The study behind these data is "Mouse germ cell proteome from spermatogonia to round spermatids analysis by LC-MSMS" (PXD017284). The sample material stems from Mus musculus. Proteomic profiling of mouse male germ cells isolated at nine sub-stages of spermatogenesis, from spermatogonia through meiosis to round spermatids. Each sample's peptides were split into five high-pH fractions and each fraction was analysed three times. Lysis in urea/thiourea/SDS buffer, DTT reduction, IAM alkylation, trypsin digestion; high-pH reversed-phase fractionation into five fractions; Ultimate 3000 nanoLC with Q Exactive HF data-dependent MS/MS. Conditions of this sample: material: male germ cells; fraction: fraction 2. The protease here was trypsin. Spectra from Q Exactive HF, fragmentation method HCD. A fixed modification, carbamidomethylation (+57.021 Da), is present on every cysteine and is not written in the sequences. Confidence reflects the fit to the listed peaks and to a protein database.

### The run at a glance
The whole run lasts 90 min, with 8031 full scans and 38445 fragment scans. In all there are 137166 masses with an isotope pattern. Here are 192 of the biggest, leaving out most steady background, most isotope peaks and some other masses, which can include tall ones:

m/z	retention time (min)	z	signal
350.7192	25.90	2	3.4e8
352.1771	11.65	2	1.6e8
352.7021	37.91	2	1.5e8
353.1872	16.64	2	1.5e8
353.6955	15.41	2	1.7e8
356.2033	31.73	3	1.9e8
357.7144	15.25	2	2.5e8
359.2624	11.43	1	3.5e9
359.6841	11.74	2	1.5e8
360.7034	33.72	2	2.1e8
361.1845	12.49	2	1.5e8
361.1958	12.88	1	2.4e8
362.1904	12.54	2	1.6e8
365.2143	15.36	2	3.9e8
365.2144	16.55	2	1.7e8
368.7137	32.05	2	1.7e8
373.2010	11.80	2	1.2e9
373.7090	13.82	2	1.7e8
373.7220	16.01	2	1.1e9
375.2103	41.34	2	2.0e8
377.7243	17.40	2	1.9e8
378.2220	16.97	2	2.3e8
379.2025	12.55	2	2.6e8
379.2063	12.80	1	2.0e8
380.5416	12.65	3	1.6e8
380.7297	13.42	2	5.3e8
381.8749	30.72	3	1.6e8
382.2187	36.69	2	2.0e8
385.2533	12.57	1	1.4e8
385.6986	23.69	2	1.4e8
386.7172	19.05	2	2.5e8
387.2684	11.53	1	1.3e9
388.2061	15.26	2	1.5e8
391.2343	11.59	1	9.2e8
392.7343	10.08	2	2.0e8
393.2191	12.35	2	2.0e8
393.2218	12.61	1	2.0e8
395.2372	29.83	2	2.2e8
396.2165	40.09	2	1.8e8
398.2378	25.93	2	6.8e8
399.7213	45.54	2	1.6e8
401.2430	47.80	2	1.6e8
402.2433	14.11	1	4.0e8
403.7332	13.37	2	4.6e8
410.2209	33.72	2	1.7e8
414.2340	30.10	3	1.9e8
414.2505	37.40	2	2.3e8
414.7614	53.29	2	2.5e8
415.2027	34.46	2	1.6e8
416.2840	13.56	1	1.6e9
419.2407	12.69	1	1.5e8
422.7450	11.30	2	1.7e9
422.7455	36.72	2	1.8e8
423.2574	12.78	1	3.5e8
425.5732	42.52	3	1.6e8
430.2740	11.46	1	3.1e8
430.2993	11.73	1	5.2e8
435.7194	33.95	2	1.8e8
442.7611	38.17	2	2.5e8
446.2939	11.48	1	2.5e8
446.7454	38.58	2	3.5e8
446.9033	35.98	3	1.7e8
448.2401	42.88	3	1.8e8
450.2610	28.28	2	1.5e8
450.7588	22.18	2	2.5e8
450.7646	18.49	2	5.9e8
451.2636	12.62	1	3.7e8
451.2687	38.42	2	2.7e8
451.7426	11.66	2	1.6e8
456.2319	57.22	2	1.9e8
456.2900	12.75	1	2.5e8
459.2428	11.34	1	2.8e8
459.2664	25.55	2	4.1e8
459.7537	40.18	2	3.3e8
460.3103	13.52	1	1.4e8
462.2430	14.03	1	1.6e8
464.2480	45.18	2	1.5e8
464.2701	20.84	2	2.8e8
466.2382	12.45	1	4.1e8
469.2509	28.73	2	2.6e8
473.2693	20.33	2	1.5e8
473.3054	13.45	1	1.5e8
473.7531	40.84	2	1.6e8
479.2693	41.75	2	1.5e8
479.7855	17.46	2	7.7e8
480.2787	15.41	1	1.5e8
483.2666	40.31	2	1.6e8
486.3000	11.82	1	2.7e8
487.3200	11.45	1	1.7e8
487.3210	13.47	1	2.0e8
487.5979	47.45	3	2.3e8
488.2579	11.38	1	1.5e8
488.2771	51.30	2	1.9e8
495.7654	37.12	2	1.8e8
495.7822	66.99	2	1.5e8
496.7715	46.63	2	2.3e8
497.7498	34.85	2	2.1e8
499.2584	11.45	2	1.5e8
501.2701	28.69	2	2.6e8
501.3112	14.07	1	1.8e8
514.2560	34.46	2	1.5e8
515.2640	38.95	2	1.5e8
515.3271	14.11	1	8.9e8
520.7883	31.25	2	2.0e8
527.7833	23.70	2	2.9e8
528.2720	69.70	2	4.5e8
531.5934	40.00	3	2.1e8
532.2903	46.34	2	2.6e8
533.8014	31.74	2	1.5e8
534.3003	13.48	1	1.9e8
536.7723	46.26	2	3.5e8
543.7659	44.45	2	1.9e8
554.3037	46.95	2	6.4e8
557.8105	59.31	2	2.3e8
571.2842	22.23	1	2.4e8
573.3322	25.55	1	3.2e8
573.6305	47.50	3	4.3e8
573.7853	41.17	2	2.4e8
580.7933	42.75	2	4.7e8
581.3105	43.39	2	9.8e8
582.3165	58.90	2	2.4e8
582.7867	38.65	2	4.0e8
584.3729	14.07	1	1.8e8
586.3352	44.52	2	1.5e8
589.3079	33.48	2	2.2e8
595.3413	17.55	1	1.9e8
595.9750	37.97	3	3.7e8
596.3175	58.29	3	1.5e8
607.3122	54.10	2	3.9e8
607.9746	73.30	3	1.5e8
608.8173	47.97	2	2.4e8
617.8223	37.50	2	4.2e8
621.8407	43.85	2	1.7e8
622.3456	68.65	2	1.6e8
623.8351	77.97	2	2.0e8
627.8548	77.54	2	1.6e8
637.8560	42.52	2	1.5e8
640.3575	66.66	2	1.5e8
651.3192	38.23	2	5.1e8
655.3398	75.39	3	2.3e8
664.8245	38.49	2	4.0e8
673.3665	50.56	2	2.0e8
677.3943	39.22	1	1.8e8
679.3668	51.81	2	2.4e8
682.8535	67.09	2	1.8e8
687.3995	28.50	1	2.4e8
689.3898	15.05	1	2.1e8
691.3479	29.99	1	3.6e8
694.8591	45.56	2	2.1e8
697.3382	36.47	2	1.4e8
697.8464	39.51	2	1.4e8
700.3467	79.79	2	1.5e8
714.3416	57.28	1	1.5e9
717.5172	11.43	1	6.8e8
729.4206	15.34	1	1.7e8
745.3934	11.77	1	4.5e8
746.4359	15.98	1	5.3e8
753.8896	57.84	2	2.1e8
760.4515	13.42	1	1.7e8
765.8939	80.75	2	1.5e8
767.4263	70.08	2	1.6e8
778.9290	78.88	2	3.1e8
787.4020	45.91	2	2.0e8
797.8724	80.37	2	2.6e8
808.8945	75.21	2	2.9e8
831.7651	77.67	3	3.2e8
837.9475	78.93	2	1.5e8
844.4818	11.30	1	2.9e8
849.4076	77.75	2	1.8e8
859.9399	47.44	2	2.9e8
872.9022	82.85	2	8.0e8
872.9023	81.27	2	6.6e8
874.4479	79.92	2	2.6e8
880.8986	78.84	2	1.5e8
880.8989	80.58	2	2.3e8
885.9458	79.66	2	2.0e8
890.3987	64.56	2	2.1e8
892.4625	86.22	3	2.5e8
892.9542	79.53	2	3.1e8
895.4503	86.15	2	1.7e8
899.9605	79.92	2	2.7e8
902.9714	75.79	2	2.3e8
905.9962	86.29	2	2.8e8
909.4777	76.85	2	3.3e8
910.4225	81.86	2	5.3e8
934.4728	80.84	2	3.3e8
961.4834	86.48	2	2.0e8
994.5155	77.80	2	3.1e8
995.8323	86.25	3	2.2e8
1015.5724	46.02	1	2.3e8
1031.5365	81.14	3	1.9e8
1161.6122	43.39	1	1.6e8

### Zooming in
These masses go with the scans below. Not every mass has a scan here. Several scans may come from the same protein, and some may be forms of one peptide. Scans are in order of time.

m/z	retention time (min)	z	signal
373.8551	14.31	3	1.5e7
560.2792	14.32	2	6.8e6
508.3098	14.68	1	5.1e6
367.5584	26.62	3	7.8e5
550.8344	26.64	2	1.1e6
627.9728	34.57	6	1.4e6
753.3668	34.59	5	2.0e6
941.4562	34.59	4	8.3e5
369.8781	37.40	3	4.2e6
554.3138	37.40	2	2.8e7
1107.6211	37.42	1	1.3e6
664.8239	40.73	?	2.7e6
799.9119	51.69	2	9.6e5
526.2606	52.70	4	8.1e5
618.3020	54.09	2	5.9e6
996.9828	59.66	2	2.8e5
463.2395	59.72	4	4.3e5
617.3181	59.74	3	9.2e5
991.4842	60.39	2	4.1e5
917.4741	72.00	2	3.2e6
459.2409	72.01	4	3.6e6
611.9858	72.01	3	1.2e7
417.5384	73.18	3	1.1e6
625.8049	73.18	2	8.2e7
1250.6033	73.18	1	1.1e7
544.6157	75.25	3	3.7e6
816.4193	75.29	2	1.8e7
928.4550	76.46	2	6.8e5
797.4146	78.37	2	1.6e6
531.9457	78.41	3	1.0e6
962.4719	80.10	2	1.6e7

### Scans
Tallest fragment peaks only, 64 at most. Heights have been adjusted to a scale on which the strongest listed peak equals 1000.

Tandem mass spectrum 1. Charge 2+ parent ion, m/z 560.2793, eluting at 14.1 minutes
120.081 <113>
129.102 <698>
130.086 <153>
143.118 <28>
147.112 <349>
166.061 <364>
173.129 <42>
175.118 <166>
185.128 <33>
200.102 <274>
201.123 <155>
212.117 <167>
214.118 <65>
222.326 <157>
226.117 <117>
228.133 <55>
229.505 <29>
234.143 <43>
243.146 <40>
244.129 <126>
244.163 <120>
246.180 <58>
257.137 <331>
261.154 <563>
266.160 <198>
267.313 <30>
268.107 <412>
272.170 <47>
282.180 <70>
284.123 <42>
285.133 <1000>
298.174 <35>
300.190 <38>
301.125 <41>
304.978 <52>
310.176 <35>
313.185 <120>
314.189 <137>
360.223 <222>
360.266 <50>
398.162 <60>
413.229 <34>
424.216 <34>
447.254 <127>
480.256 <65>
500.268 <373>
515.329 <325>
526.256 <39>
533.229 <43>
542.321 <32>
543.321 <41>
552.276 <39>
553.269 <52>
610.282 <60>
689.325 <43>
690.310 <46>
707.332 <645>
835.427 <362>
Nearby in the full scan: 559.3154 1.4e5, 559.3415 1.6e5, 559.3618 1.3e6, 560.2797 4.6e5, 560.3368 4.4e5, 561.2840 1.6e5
Hits:
  FHKPGENYK - 99%
Ion assignments: 120.081 = Imm-F; 129.102 = y1-H2O+; 130.086 = y1-NH3+; 147.112 = y1+; 257.137 = a2+; 284.123 = int. PGE; 285.133 = b2+; 310.176 = y2+; 413.229 = b3+; 424.216 = y3+; 610.282 = y5+; 689.325 = y6-H2O+; 690.310 = y6-NH3+; 707.332 = y6+; 835.427 = y7+

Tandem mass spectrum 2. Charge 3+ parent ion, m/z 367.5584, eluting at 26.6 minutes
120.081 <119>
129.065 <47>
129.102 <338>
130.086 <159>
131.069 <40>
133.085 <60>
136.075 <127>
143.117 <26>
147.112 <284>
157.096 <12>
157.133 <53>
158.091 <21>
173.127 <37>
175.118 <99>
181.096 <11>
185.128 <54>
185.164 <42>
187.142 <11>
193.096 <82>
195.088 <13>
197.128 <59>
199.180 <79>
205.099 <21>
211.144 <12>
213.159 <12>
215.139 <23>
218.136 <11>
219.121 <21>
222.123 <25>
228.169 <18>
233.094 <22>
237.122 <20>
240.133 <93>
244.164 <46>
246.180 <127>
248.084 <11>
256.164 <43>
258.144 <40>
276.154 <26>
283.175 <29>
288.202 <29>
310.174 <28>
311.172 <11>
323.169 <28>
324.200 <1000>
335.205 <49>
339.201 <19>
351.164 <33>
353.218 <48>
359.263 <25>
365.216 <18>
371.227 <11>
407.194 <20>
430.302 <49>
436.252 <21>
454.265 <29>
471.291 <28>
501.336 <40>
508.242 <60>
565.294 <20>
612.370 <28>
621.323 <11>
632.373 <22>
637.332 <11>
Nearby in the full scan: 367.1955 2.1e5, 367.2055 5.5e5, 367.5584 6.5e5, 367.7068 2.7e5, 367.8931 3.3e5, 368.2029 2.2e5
Hits:
  EKLTQAAIVK - 99%
Ion assignments: 129.102 = y1-H2O+; 130.086 = y1-NH3+; 147.112 = y1+; 228.169 = y2-H2O+; 240.133 = b2-H2O+; 246.180 = y2+; 256.164 = int. AAI; 258.144 = b2+; 353.218 = b3-H2O+; 359.263 = y3+; 371.227 = b3+; 430.302 = y4+; 454.265 = b4-H2O+; 471.291 = int. KLTQ; 501.336 = y5+; 612.370 = y6-NH3+

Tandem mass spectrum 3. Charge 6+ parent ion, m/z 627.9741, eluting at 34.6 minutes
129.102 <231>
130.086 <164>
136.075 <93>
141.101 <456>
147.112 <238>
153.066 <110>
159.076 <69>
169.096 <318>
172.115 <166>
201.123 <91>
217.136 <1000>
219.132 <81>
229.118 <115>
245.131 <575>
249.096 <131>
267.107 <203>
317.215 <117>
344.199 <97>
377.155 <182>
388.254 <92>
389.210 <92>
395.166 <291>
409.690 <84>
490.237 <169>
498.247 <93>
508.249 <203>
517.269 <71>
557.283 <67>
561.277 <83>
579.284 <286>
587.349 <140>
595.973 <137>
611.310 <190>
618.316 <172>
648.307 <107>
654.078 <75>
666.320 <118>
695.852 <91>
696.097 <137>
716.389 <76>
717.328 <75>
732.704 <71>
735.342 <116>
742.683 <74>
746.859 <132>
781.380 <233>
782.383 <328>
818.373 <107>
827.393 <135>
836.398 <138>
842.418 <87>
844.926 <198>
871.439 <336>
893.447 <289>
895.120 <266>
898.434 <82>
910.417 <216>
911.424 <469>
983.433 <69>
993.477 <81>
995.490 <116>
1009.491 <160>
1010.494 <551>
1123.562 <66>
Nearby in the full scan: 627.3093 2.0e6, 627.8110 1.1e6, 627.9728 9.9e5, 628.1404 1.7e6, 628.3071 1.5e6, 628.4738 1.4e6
Hits:
  EHQLASSTEPASSSRPPSQPPVPRPEHCEGAAAGLK - 90%
Ion assignments: 129.102 = y1-H2O+; 130.086 = y1-NH3+; 147.112 = y1+; 249.096 = b2-H2O+; 267.107 = b2+; 317.215 = y3+; 377.155 = b3-H2O+; 388.254 = y4+; 395.166 = b3+; 490.237 = b4-H2O+; 498.247 = y14+++; 508.249 = b4+; 561.277 = b5-H2O+; 579.284 = b5+; 587.349 = y7+; 595.973 = y17+++; 648.307 = b6-H2O+; 666.320 = b6+; 716.389 = y8+; 735.342 = b7-H2O+; 746.859 = y14++; 836.398 = b8-H2O+; 842.418 = y24+++; 844.926 = y16++; 871.439 = y25+++; 893.447 = y17++; 895.120 = y26+++; 983.433 = b9+; 1123.562 = y33+++

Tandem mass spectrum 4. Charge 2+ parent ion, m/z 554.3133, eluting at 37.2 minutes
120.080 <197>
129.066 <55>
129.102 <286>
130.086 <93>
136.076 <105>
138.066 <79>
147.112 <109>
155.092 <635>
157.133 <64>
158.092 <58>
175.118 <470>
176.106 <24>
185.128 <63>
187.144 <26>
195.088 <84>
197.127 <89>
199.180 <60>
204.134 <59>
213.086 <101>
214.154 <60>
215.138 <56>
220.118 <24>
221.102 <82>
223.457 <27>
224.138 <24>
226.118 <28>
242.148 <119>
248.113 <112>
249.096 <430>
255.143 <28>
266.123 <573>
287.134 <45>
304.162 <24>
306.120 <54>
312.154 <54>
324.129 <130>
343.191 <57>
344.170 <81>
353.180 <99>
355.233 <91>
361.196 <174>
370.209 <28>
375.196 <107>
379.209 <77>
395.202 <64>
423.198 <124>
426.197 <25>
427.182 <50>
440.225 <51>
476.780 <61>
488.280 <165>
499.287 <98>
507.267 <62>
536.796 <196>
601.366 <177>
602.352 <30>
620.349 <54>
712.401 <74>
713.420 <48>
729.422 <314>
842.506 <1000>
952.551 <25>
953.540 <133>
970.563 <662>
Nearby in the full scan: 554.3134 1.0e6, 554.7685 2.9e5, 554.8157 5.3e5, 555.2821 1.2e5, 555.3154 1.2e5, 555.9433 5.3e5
Hits:
  HQLQLLAER - 99%
Ion assignments: 157.133 = int. LA-CO; 158.092 = y1-NH3+; 175.118 = y1+; 185.128 = int. LA; 214.154 = int. QL-CO; 242.148 = int. QL; 248.113 = b2-H2O+; 249.096 = b2-NH3+; 266.123 = b2+; 287.134 = y2-NH3+; 304.162 = y2+; 355.233 = int. LQL; 361.196 = b3-H2O+; 370.209 = int. QLQ; 375.196 = y3+; 379.209 = b3+; 476.780 = y8-H2O++; 488.280 = y4+; 507.267 = b4+; 601.366 = y5+; 620.349 = b5+; 712.401 = y6-NH3+; 729.422 = y6+; 842.506 = y7+; 952.551 = y8-H2O+; 953.540 = y8-NH3+; 970.563 = y8+

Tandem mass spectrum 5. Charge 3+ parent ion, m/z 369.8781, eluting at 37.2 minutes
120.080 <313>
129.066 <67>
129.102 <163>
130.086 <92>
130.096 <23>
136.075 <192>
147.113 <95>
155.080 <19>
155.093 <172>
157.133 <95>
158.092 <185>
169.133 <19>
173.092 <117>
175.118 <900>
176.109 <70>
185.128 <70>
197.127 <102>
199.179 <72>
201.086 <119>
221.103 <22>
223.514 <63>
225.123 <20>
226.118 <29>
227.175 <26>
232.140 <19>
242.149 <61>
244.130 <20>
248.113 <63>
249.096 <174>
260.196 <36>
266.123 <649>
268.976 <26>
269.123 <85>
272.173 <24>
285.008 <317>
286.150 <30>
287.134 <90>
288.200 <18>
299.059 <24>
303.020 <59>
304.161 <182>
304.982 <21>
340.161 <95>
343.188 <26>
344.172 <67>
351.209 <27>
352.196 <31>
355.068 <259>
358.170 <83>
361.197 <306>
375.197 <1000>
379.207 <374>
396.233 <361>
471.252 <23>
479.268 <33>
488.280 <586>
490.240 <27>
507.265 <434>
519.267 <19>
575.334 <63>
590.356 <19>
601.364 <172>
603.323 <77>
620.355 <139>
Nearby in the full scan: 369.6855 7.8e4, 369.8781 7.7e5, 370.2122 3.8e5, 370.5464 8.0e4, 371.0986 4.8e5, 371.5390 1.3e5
The same neutral mass as scan 4, at another charge and at about the same time. The peaks in common include scan 4's b3+, b4+, b5+, y1+, y2+, y3+, y4+ and y5+.
Hits:
  HQLQLLAER - 99%
Ion assignments: 157.133 = int. LA-CO; 158.092 = y1-NH3+; 173.092 = int. AE-CO; 175.118 = y1+; 185.128 = int. LA; 199.179 = int. LL-CO; 201.086 = int. AE; 227.175 = int. LL; 242.149 = int. QL; 248.113 = b2-H2O+; 249.096 = b2-NH3+; 266.123 = b2+; 286.150 = y2-H2O+; 287.134 = y2-NH3+; 304.161 = y2+; 351.209 = a3+; 358.170 = y3-NH3+; 361.197 = b3-H2O+; 375.197 = y3+; 379.207 = b3+; 471.252 = y4-NH3+; 479.268 = a4+; 488.280 = y4+; 490.240 = b4-NH3+; 507.265 = b4+; 601.364 = y5+; 603.323 = b5-NH3+; 620.355 = b5+

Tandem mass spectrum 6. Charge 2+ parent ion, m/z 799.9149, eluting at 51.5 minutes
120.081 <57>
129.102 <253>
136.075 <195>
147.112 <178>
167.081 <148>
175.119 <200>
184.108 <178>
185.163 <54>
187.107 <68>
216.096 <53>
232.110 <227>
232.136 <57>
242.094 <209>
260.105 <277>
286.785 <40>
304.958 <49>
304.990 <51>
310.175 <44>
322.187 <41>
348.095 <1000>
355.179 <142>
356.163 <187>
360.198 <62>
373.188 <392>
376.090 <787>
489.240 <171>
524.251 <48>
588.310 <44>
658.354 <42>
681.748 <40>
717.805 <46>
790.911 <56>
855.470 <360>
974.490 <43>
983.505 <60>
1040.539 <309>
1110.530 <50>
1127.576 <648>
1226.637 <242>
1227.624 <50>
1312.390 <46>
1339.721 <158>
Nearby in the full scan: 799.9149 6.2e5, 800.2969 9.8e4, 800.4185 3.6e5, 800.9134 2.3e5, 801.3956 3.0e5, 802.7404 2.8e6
Hits:
  QMLVSGQGPLVENAR - 99%
Ion assignments: 175.119 = y1+; 187.107 = int. VS; 232.110 = a2+; 242.094 = b2-H2O+; 260.105 = b2+; 355.179 = b3-H2O+; 356.163 = b3-NH3+; 360.198 = y3+; 373.188 = b3+; 489.240 = y4+; 588.310 = y5+; 790.911 = precursor-H2O++; 855.470 = y8+; 1040.539 = y10+; 1127.576 = y11+; 1226.637 = y12+; 1339.721 = y13+

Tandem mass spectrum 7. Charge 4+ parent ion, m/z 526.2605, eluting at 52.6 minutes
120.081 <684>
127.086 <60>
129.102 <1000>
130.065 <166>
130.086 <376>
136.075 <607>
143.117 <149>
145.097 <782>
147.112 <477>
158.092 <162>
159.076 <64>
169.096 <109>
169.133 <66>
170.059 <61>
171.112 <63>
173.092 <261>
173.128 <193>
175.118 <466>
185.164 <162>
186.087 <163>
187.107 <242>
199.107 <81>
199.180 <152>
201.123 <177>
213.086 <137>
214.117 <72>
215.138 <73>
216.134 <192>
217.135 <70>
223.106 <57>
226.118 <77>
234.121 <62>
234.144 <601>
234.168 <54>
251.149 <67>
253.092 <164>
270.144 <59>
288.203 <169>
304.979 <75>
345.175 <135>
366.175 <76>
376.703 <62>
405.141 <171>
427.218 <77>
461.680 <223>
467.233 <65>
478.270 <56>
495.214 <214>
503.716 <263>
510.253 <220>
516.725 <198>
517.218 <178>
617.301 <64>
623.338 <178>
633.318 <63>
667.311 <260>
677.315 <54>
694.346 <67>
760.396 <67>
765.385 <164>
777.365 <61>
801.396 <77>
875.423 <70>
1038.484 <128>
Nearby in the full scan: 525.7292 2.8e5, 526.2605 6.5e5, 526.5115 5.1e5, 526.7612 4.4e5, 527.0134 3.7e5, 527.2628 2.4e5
Hits:
  TANKDHLVNAYN[Deamidated]HLFESK - 98%
Ion assignments: 120.081 = Imm-F; 129.102 = y1-H2O+; 130.086 = y1-NH3+; 136.075 = Imm-Y; 145.097 = a2+; 147.112 = y1+; 158.092 = int. AN-CO; 173.092 = b2+; 186.087 = int. AN; 214.117 = int. VN; 216.134 = y2-H2O+; 223.106 = b6+++; 234.144 = y2+; 251.149 = int. HL; 253.092 = int. DH; 345.175 = y3-H2O+; 366.175 = int. DHL; 510.253 = y4+; 623.338 = y5+; 667.311 = b6+; 760.396 = y6+; 875.423 = y7+; 1038.484 = y8+

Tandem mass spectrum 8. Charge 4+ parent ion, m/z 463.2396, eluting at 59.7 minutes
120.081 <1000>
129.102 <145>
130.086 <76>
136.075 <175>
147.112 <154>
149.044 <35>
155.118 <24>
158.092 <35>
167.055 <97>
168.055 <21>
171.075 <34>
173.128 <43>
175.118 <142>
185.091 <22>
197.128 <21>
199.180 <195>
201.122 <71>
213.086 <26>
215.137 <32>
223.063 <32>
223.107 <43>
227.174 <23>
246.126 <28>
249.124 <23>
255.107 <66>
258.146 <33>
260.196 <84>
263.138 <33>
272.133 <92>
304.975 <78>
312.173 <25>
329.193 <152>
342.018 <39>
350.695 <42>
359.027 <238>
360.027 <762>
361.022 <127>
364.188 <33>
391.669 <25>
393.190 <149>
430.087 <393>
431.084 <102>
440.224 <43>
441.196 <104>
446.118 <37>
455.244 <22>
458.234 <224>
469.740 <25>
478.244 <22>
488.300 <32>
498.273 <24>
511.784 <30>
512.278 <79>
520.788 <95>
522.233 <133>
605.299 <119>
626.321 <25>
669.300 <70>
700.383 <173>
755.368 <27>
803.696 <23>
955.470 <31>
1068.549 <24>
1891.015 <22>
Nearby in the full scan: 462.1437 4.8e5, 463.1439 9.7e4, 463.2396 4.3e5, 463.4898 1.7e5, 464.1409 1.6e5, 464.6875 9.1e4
Hits:
  DRPKEESLLLFEAM[Oxidation]R - 99%
Ion assignments: 120.081 = Imm-F; 158.092 = y1-NH3+; 175.118 = y1+; 255.107 = b2-NH3+; 272.133 = b2+; 329.193 = y3-CH4SO+; 393.190 = y3+; 458.234 = y4-CH4SO+; 478.244 = b8++; 522.233 = y4+; 605.299 = y5-CH4SO+; 626.321 = b5+; 669.300 = y5+; 755.368 = b6+; 955.470 = b8+; 1068.549 = b9+

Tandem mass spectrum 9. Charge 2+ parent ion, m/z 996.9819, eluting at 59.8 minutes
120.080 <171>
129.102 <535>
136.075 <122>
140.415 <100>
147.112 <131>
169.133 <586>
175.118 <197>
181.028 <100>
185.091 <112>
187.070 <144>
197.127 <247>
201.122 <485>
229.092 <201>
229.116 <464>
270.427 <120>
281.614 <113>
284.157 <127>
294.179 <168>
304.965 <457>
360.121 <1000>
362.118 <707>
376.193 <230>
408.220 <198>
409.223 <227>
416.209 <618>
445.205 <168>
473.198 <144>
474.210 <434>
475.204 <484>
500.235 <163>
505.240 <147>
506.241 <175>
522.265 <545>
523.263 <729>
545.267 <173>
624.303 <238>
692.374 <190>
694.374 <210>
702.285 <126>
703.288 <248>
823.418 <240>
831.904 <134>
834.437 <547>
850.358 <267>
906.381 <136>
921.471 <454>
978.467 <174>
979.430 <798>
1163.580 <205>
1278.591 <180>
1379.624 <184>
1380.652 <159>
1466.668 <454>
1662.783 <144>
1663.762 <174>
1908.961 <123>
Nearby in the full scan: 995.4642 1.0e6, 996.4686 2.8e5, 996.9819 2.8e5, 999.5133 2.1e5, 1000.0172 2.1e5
Hits:
  DLTPVSTDNQSPITFSNR via the M+1 peak - 99%
Ion assignments: 120.080 = Imm-F; 175.118 = y1+; 201.122 = a2+; 229.116 = b2+; 284.157 = int. PVS; 376.193 = y3+; 505.240 = y4-H2O+; 506.241 = y4-NH3+; 523.263 = y4+; 624.303 = y5+; 831.904 = y15++; 834.437 = y7+; 921.471 = y8+; 1163.580 = y10+; 1278.591 = y11+; 1379.624 = y12+; 1466.668 = y13+; 1662.783 = y15+

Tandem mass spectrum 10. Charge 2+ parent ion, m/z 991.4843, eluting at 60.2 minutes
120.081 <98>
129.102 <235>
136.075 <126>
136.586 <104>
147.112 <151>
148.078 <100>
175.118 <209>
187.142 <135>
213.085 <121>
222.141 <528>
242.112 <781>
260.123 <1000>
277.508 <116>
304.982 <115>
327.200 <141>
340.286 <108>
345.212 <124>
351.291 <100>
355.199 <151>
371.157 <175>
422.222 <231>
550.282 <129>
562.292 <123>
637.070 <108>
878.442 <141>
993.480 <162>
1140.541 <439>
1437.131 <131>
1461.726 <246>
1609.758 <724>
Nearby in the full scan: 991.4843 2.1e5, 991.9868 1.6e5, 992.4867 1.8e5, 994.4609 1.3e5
Hits:
  TGTLPDGTVFDTNIQTSSK - 90%
Ion assignments: 120.081 = Imm-F; 129.102 = y1-H2O+; 147.112 = y1+; 213.085 = int. PD; 242.112 = b3-H2O+; 260.123 = b3+; 355.199 = b4-H2O+; 422.222 = y4+; 550.282 = y5+; 993.480 = y9+; 1140.541 = y10+; 1609.758 = y15+

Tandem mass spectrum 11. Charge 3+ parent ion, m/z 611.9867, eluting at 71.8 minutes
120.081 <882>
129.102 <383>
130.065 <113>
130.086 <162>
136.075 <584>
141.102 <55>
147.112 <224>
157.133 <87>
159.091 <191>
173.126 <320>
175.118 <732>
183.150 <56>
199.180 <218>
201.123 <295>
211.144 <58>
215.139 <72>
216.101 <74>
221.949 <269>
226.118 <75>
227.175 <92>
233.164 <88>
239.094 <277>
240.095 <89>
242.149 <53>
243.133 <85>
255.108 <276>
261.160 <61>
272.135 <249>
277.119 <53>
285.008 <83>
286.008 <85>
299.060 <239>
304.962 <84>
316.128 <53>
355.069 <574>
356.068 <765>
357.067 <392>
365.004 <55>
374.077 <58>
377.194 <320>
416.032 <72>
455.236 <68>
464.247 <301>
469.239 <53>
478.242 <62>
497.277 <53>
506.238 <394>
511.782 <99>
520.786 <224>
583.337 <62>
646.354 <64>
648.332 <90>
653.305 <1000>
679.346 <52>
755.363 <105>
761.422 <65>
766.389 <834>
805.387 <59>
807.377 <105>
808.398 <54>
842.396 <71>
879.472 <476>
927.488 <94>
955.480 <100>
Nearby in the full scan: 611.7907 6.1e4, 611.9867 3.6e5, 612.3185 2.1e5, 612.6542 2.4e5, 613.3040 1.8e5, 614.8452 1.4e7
Relative to scan 8, this peptide measures about 15.99 Da lighter. The peaks in common include that scan's b2+, b6+, b8+, b8++ and y1+. Shifted by that mass: that scan's y3+ to 377.194, y4+ to 506.238, y5+ to 653.305.
Hits:
  DRPKEESLLLFEAMR - 99%
Ion assignments: 120.081 = Imm-F; 173.126 = int. SL-CO; 175.118 = y1+; 199.180 = int. LL-CO; 201.123 = int. SL; 227.175 = int. LL; 233.164 = int. LF-CO; 255.108 = b2-NH3+; 261.160 = int. LF; 272.135 = b2+; 277.119 = int. FE; 377.194 = y3+; 469.239 = b8-H2O++; 478.242 = b8++; 497.277 = b4+; 506.238 = y4+; 653.305 = y5+; 755.363 = b6+; 766.389 = y6+; 842.396 = b7+; 879.472 = y7+; 927.488 = a8+; 955.480 = b8+

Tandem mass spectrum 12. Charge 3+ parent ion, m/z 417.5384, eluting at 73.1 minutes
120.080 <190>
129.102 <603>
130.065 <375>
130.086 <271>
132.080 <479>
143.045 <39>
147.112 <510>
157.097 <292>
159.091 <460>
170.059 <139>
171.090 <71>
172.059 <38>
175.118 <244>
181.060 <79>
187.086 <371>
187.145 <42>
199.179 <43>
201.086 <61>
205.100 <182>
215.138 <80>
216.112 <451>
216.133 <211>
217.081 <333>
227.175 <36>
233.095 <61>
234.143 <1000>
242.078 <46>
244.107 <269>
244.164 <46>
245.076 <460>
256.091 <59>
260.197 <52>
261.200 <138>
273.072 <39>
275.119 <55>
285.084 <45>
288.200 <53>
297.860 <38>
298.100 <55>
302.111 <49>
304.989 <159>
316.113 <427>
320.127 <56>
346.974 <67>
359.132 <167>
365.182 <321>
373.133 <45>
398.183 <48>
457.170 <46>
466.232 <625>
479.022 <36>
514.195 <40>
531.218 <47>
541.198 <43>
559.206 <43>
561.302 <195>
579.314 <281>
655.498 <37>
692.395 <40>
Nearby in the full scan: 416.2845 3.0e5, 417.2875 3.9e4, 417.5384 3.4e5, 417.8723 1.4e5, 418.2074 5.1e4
Hits:
  GWDEALLTMSK - 99%
Ion assignments: 129.102 = y1-H2O+; 130.086 = y1-NH3+; 147.112 = y1+; 159.091 = Imm-W; 187.145 = int. LT-CO; 199.179 = int. LL-CO; 201.086 = int. EA; 205.100 = int. TM-CO; 215.138 = int. LT; 216.112 = a2+; 216.133 = y2-H2O+; 217.081 = int. DE-CO; 227.175 = int. LL; 233.095 = int. TM; 234.143 = y2+; 244.107 = b2+; 245.076 = int. DE; 298.100 = int. DEA-H2O; 302.111 = int. WD; 316.113 = int. DEA; 320.127 = int. TMS; 359.132 = b3+; 365.182 = y3+; 466.232 = y4+; 531.218 = a5+; 541.198 = b5-H2O+; 559.206 = b5+; 561.302 = y5-H2O+; 579.314 = y5+; 692.395 = y6+

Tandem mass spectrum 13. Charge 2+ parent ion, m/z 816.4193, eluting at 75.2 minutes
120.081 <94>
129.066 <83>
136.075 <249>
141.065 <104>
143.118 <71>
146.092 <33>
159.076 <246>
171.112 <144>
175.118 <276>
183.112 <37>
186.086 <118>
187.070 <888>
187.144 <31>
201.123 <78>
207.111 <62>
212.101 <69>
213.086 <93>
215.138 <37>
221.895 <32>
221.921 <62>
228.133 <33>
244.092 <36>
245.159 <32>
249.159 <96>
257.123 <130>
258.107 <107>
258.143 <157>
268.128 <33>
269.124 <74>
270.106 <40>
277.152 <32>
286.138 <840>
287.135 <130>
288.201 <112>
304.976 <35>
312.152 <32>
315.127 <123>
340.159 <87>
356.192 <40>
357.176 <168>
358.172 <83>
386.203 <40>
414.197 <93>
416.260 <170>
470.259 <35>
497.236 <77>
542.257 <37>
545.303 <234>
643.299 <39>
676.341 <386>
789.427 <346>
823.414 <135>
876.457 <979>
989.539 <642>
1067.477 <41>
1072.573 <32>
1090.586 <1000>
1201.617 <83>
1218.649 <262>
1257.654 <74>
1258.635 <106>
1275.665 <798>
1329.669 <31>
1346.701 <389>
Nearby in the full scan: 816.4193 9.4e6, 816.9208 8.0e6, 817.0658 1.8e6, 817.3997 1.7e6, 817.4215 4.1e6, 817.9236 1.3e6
Hits:
  GEVAGQTLSLMEQLR - 99%
Ion assignments: 129.066 = int. AG; 143.118 = int. VA-CO; 159.076 = a2+; 171.112 = int. VA; 175.118 = y1+; 183.112 = int. LS-H2O; 186.086 = int. GQ; 187.070 = b2+; 187.144 = int. TL-CO; 201.123 = int. LS; 215.138 = int. TL; 228.133 = int. VAG; 257.123 = int. AGQ; 258.107 = int. EQ; 258.143 = a3+; 268.128 = b3-H2O+; 269.124 = int. GQT-H2O; 286.138 = b3+; 287.135 = int. GQT; 288.201 = y2+; 356.192 = int. VAGQ; 357.176 = b4+; 358.172 = int. AGQT; 386.203 = a5+; 414.197 = b5+; 416.260 = y3+; 542.257 = b6+; 545.303 = y4+; 643.299 = b7+; 676.341 = y5+; 789.427 = y6+; 876.457 = y7+; 989.539 = y8+; 1072.573 = y9-H2O+; 1090.586 = y9+; 1201.617 = y10-NH3+; 1218.649 = y10+; 1257.654 = y11-H2O+; 1258.635 = y11-NH3+; 1275.665 = y11+; 1329.669 = y12-NH3+; 1346.701 = y12+

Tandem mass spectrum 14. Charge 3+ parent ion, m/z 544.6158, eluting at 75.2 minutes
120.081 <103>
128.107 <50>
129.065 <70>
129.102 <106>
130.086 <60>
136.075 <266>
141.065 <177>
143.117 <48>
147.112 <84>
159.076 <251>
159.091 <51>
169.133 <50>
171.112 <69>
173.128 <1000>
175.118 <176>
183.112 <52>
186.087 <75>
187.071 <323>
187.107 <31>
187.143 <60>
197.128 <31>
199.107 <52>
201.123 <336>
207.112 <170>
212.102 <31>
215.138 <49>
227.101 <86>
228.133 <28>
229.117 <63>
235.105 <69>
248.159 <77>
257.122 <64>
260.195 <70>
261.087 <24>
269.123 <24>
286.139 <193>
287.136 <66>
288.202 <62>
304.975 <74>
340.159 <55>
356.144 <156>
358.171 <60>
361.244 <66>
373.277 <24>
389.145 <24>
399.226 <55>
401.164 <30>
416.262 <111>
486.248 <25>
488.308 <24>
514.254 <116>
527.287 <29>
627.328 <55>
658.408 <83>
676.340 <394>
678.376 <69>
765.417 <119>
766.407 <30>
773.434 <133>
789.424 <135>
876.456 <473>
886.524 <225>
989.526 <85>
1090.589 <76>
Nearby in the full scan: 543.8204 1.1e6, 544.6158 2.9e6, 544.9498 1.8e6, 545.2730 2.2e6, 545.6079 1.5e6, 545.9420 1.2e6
Same neutral mass as scan 13, at another charge and at about the same time. Shared peaks include scan 13's b3+, y1+, y2+, y3+, y5+, y6+, y7+ and y9+.
Hits:
  GEVAGQTLSLMEQLR - 99%
Ion assignments: 159.076 = a2+; 175.118 = y1+; 187.071 = b2+; 228.133 = int. VAG; 257.122 = int. AGQ; 269.123 = int. GQT-H2O; 286.139 = b3+; 287.136 = int. GQT; 288.202 = y2+; 358.171 = int. AGQT; 389.145 = int. MEQ; 416.262 = y3+; 527.287 = y4-H2O+; 676.340 = y5+; 789.424 = y6+; 876.456 = y7+; 1090.589 = y9+

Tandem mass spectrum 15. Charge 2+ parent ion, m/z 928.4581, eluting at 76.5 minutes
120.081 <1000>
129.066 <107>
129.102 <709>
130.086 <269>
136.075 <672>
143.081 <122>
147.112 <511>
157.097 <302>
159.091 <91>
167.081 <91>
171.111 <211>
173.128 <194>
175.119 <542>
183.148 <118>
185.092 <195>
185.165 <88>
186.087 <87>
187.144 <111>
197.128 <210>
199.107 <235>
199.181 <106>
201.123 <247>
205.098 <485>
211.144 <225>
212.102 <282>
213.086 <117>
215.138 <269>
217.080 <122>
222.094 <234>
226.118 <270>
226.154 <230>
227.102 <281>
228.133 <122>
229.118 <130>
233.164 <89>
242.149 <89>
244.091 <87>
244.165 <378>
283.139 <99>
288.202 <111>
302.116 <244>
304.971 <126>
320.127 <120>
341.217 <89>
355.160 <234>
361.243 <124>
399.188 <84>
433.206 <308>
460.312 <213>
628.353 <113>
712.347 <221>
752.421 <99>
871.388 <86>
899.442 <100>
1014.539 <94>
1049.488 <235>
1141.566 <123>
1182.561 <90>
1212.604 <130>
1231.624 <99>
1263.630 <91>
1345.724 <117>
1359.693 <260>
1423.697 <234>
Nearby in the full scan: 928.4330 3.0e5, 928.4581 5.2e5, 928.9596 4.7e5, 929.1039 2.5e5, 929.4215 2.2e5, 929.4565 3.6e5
Hits:
  FGIDPNAELM[Oxidation]YEVTLK - 99%
Ion assignments: 120.081 = Imm-F; 129.102 = y1-H2O+; 130.086 = y1-NH3+; 136.075 = Imm-Y; 147.112 = y1+; 205.098 = b2+; 283.139 = int. PNA; 361.243 = y3+; 433.206 = b4+; 460.312 = y4+; 712.347 = y12++; 752.421 = y6+; 899.442 = y7+; 1141.566 = y9+; 1212.604 = y10+; 1423.697 = y12+

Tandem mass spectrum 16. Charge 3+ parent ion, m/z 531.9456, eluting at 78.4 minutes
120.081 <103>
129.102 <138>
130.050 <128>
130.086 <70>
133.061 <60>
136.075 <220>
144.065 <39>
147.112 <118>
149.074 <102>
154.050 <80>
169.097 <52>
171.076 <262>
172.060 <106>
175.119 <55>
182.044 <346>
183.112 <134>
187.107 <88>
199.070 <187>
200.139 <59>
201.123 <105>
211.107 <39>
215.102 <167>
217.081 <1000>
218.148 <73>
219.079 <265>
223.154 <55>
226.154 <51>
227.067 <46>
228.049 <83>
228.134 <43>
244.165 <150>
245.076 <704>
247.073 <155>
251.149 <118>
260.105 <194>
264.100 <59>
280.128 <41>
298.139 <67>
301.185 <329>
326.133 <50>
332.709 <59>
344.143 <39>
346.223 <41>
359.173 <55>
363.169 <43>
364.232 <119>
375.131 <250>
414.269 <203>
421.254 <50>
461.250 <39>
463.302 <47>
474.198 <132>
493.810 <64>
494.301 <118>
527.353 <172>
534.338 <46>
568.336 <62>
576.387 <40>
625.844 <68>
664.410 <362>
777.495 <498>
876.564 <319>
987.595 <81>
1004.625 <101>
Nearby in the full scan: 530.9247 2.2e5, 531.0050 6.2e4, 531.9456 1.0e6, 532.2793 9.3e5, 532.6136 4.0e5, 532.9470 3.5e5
Hits:
  N[Deamidated]EVDMQVLHLLGPK - 90%
Ion assignments: 129.102 = y1-H2O+; 130.086 = y1-NH3+; 147.112 = y1+; 187.107 = int. VD-CO; 200.139 = int. QV-CO; 215.102 = int. VD; 217.081 = a2+; 219.079 = int. DM-CO; 223.154 = int. LH-CO; 226.154 = y2-H2O+; 227.067 = b2-H2O+; 228.049 = b2-NH3+; 228.134 = int. QV; 244.165 = y2+; 245.076 = b2+; 247.073 = int. DM; 251.149 = int. LH; 260.105 = int. MQ; 301.185 = y3+; 326.133 = b3-H2O+; 332.709 = y6++; 344.143 = b3+; 359.173 = int. MQV; 364.232 = int. LHL; 375.131 = int. DMQ; 414.269 = y4+; 421.254 = int. HLLG; 463.302 = int. VLHL; 474.198 = int. VDMQ; 494.301 = y9-NH3++; 527.353 = y5+; 568.336 = y10++; 625.844 = y11++; 664.410 = y6+; 777.495 = y7+; 876.564 = y8+; 987.595 = y9-NH3+; 1004.625 = y9+

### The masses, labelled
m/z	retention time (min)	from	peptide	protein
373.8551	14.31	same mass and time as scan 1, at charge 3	FHKPGENYK	Qars1
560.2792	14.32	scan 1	FHKPGENYK	Qars1
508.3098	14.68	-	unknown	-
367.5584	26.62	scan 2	EKLTQAAIVK	Fkbp5
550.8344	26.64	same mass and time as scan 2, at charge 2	EKLTQAAIVK	Fkbp5
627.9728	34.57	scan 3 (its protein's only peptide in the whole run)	EHQLASSTEPASSSRPPSQPPVPRPEHCEGAAAGLK	Znrd2 (rests on one peptide)
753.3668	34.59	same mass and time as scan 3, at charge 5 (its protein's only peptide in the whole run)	EHQLASSTEPASSSRPPSQPPVPRPEHCEGAAAGLK	Znrd2 (rests on one peptide)
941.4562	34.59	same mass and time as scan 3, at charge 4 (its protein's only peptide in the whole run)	EHQLASSTEPASSSRPPSQPPVPRPEHCEGAAAGLK	Znrd2 (rests on one peptide)
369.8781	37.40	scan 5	HQLQLLAER	Qars1
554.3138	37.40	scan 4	HQLQLLAER	Qars1
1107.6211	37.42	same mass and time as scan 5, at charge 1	HQLQLLAER	Qars1
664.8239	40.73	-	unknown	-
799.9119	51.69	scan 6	QMLVSGQGPLVENAR	Hdhd5
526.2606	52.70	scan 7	TANKDHLVNAYN[Deamidated]HLFESK	Fkbp3
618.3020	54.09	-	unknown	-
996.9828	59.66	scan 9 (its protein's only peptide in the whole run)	DLTPVSTDNQSPITFSNR via the M+1 peak	Zgrf1 (rests on one peptide)
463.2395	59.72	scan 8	DRPKEESLLLFEAM[Oxidation]R	Qars1
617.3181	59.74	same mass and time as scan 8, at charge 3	DRPKEESLLLFEAM[Oxidation]R	Qars1
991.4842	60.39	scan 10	TGTLPDGTVFDTNIQTSSK	Fkbp3
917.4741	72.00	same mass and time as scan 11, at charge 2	DRPKEESLLLFEAMR	Qars1
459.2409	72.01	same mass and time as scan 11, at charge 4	DRPKEESLLLFEAMR	Qars1
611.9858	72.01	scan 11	DRPKEESLLLFEAMR	Qars1
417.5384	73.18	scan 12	GWDEALLTMSK	Fkbp3
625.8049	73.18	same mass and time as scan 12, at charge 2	GWDEALLTMSK	Fkbp3
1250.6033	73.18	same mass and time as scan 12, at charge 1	GWDEALLTMSK	Fkbp3
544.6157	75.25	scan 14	GEVAGQTLSLMEQLR	Qars1
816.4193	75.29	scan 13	GEVAGQTLSLMEQLR	Qars1
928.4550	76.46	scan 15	FGIDPNAELM[Oxidation]YEVTLK	Fkbp5
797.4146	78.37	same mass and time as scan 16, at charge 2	N[Deamidated]EVDMQVLHLLGPK	Qars1
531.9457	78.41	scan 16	N[Deamidated]EVDMQVLHLLGPK	Qars1
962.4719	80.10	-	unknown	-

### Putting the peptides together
- Scans 1, 4, 5, 8, 11, 13, 14 and 16: 5 peptides of Glutamine--tRNA ligase (Qars1, Q8BML9). These scans cover residues 133-141, 167-180, 211-225, 231-239 and 377-391 of its 775 residues.
- Scans 2 and 15: 2 peptides of Peptidyl-prolyl cis-trans isomerase FKBP5 (Fkbp5, Q64378). These scans cover residues 233-248 and 263-272 of its 456 residues.
- Scans 7, 10 and 12: 3 peptides of Peptidyl-prolyl cis-trans isomerase FKBP3 (Fkbp3, Q62446). These scans cover residues 53-70, 136-154 and 174-184 of its 224 residues.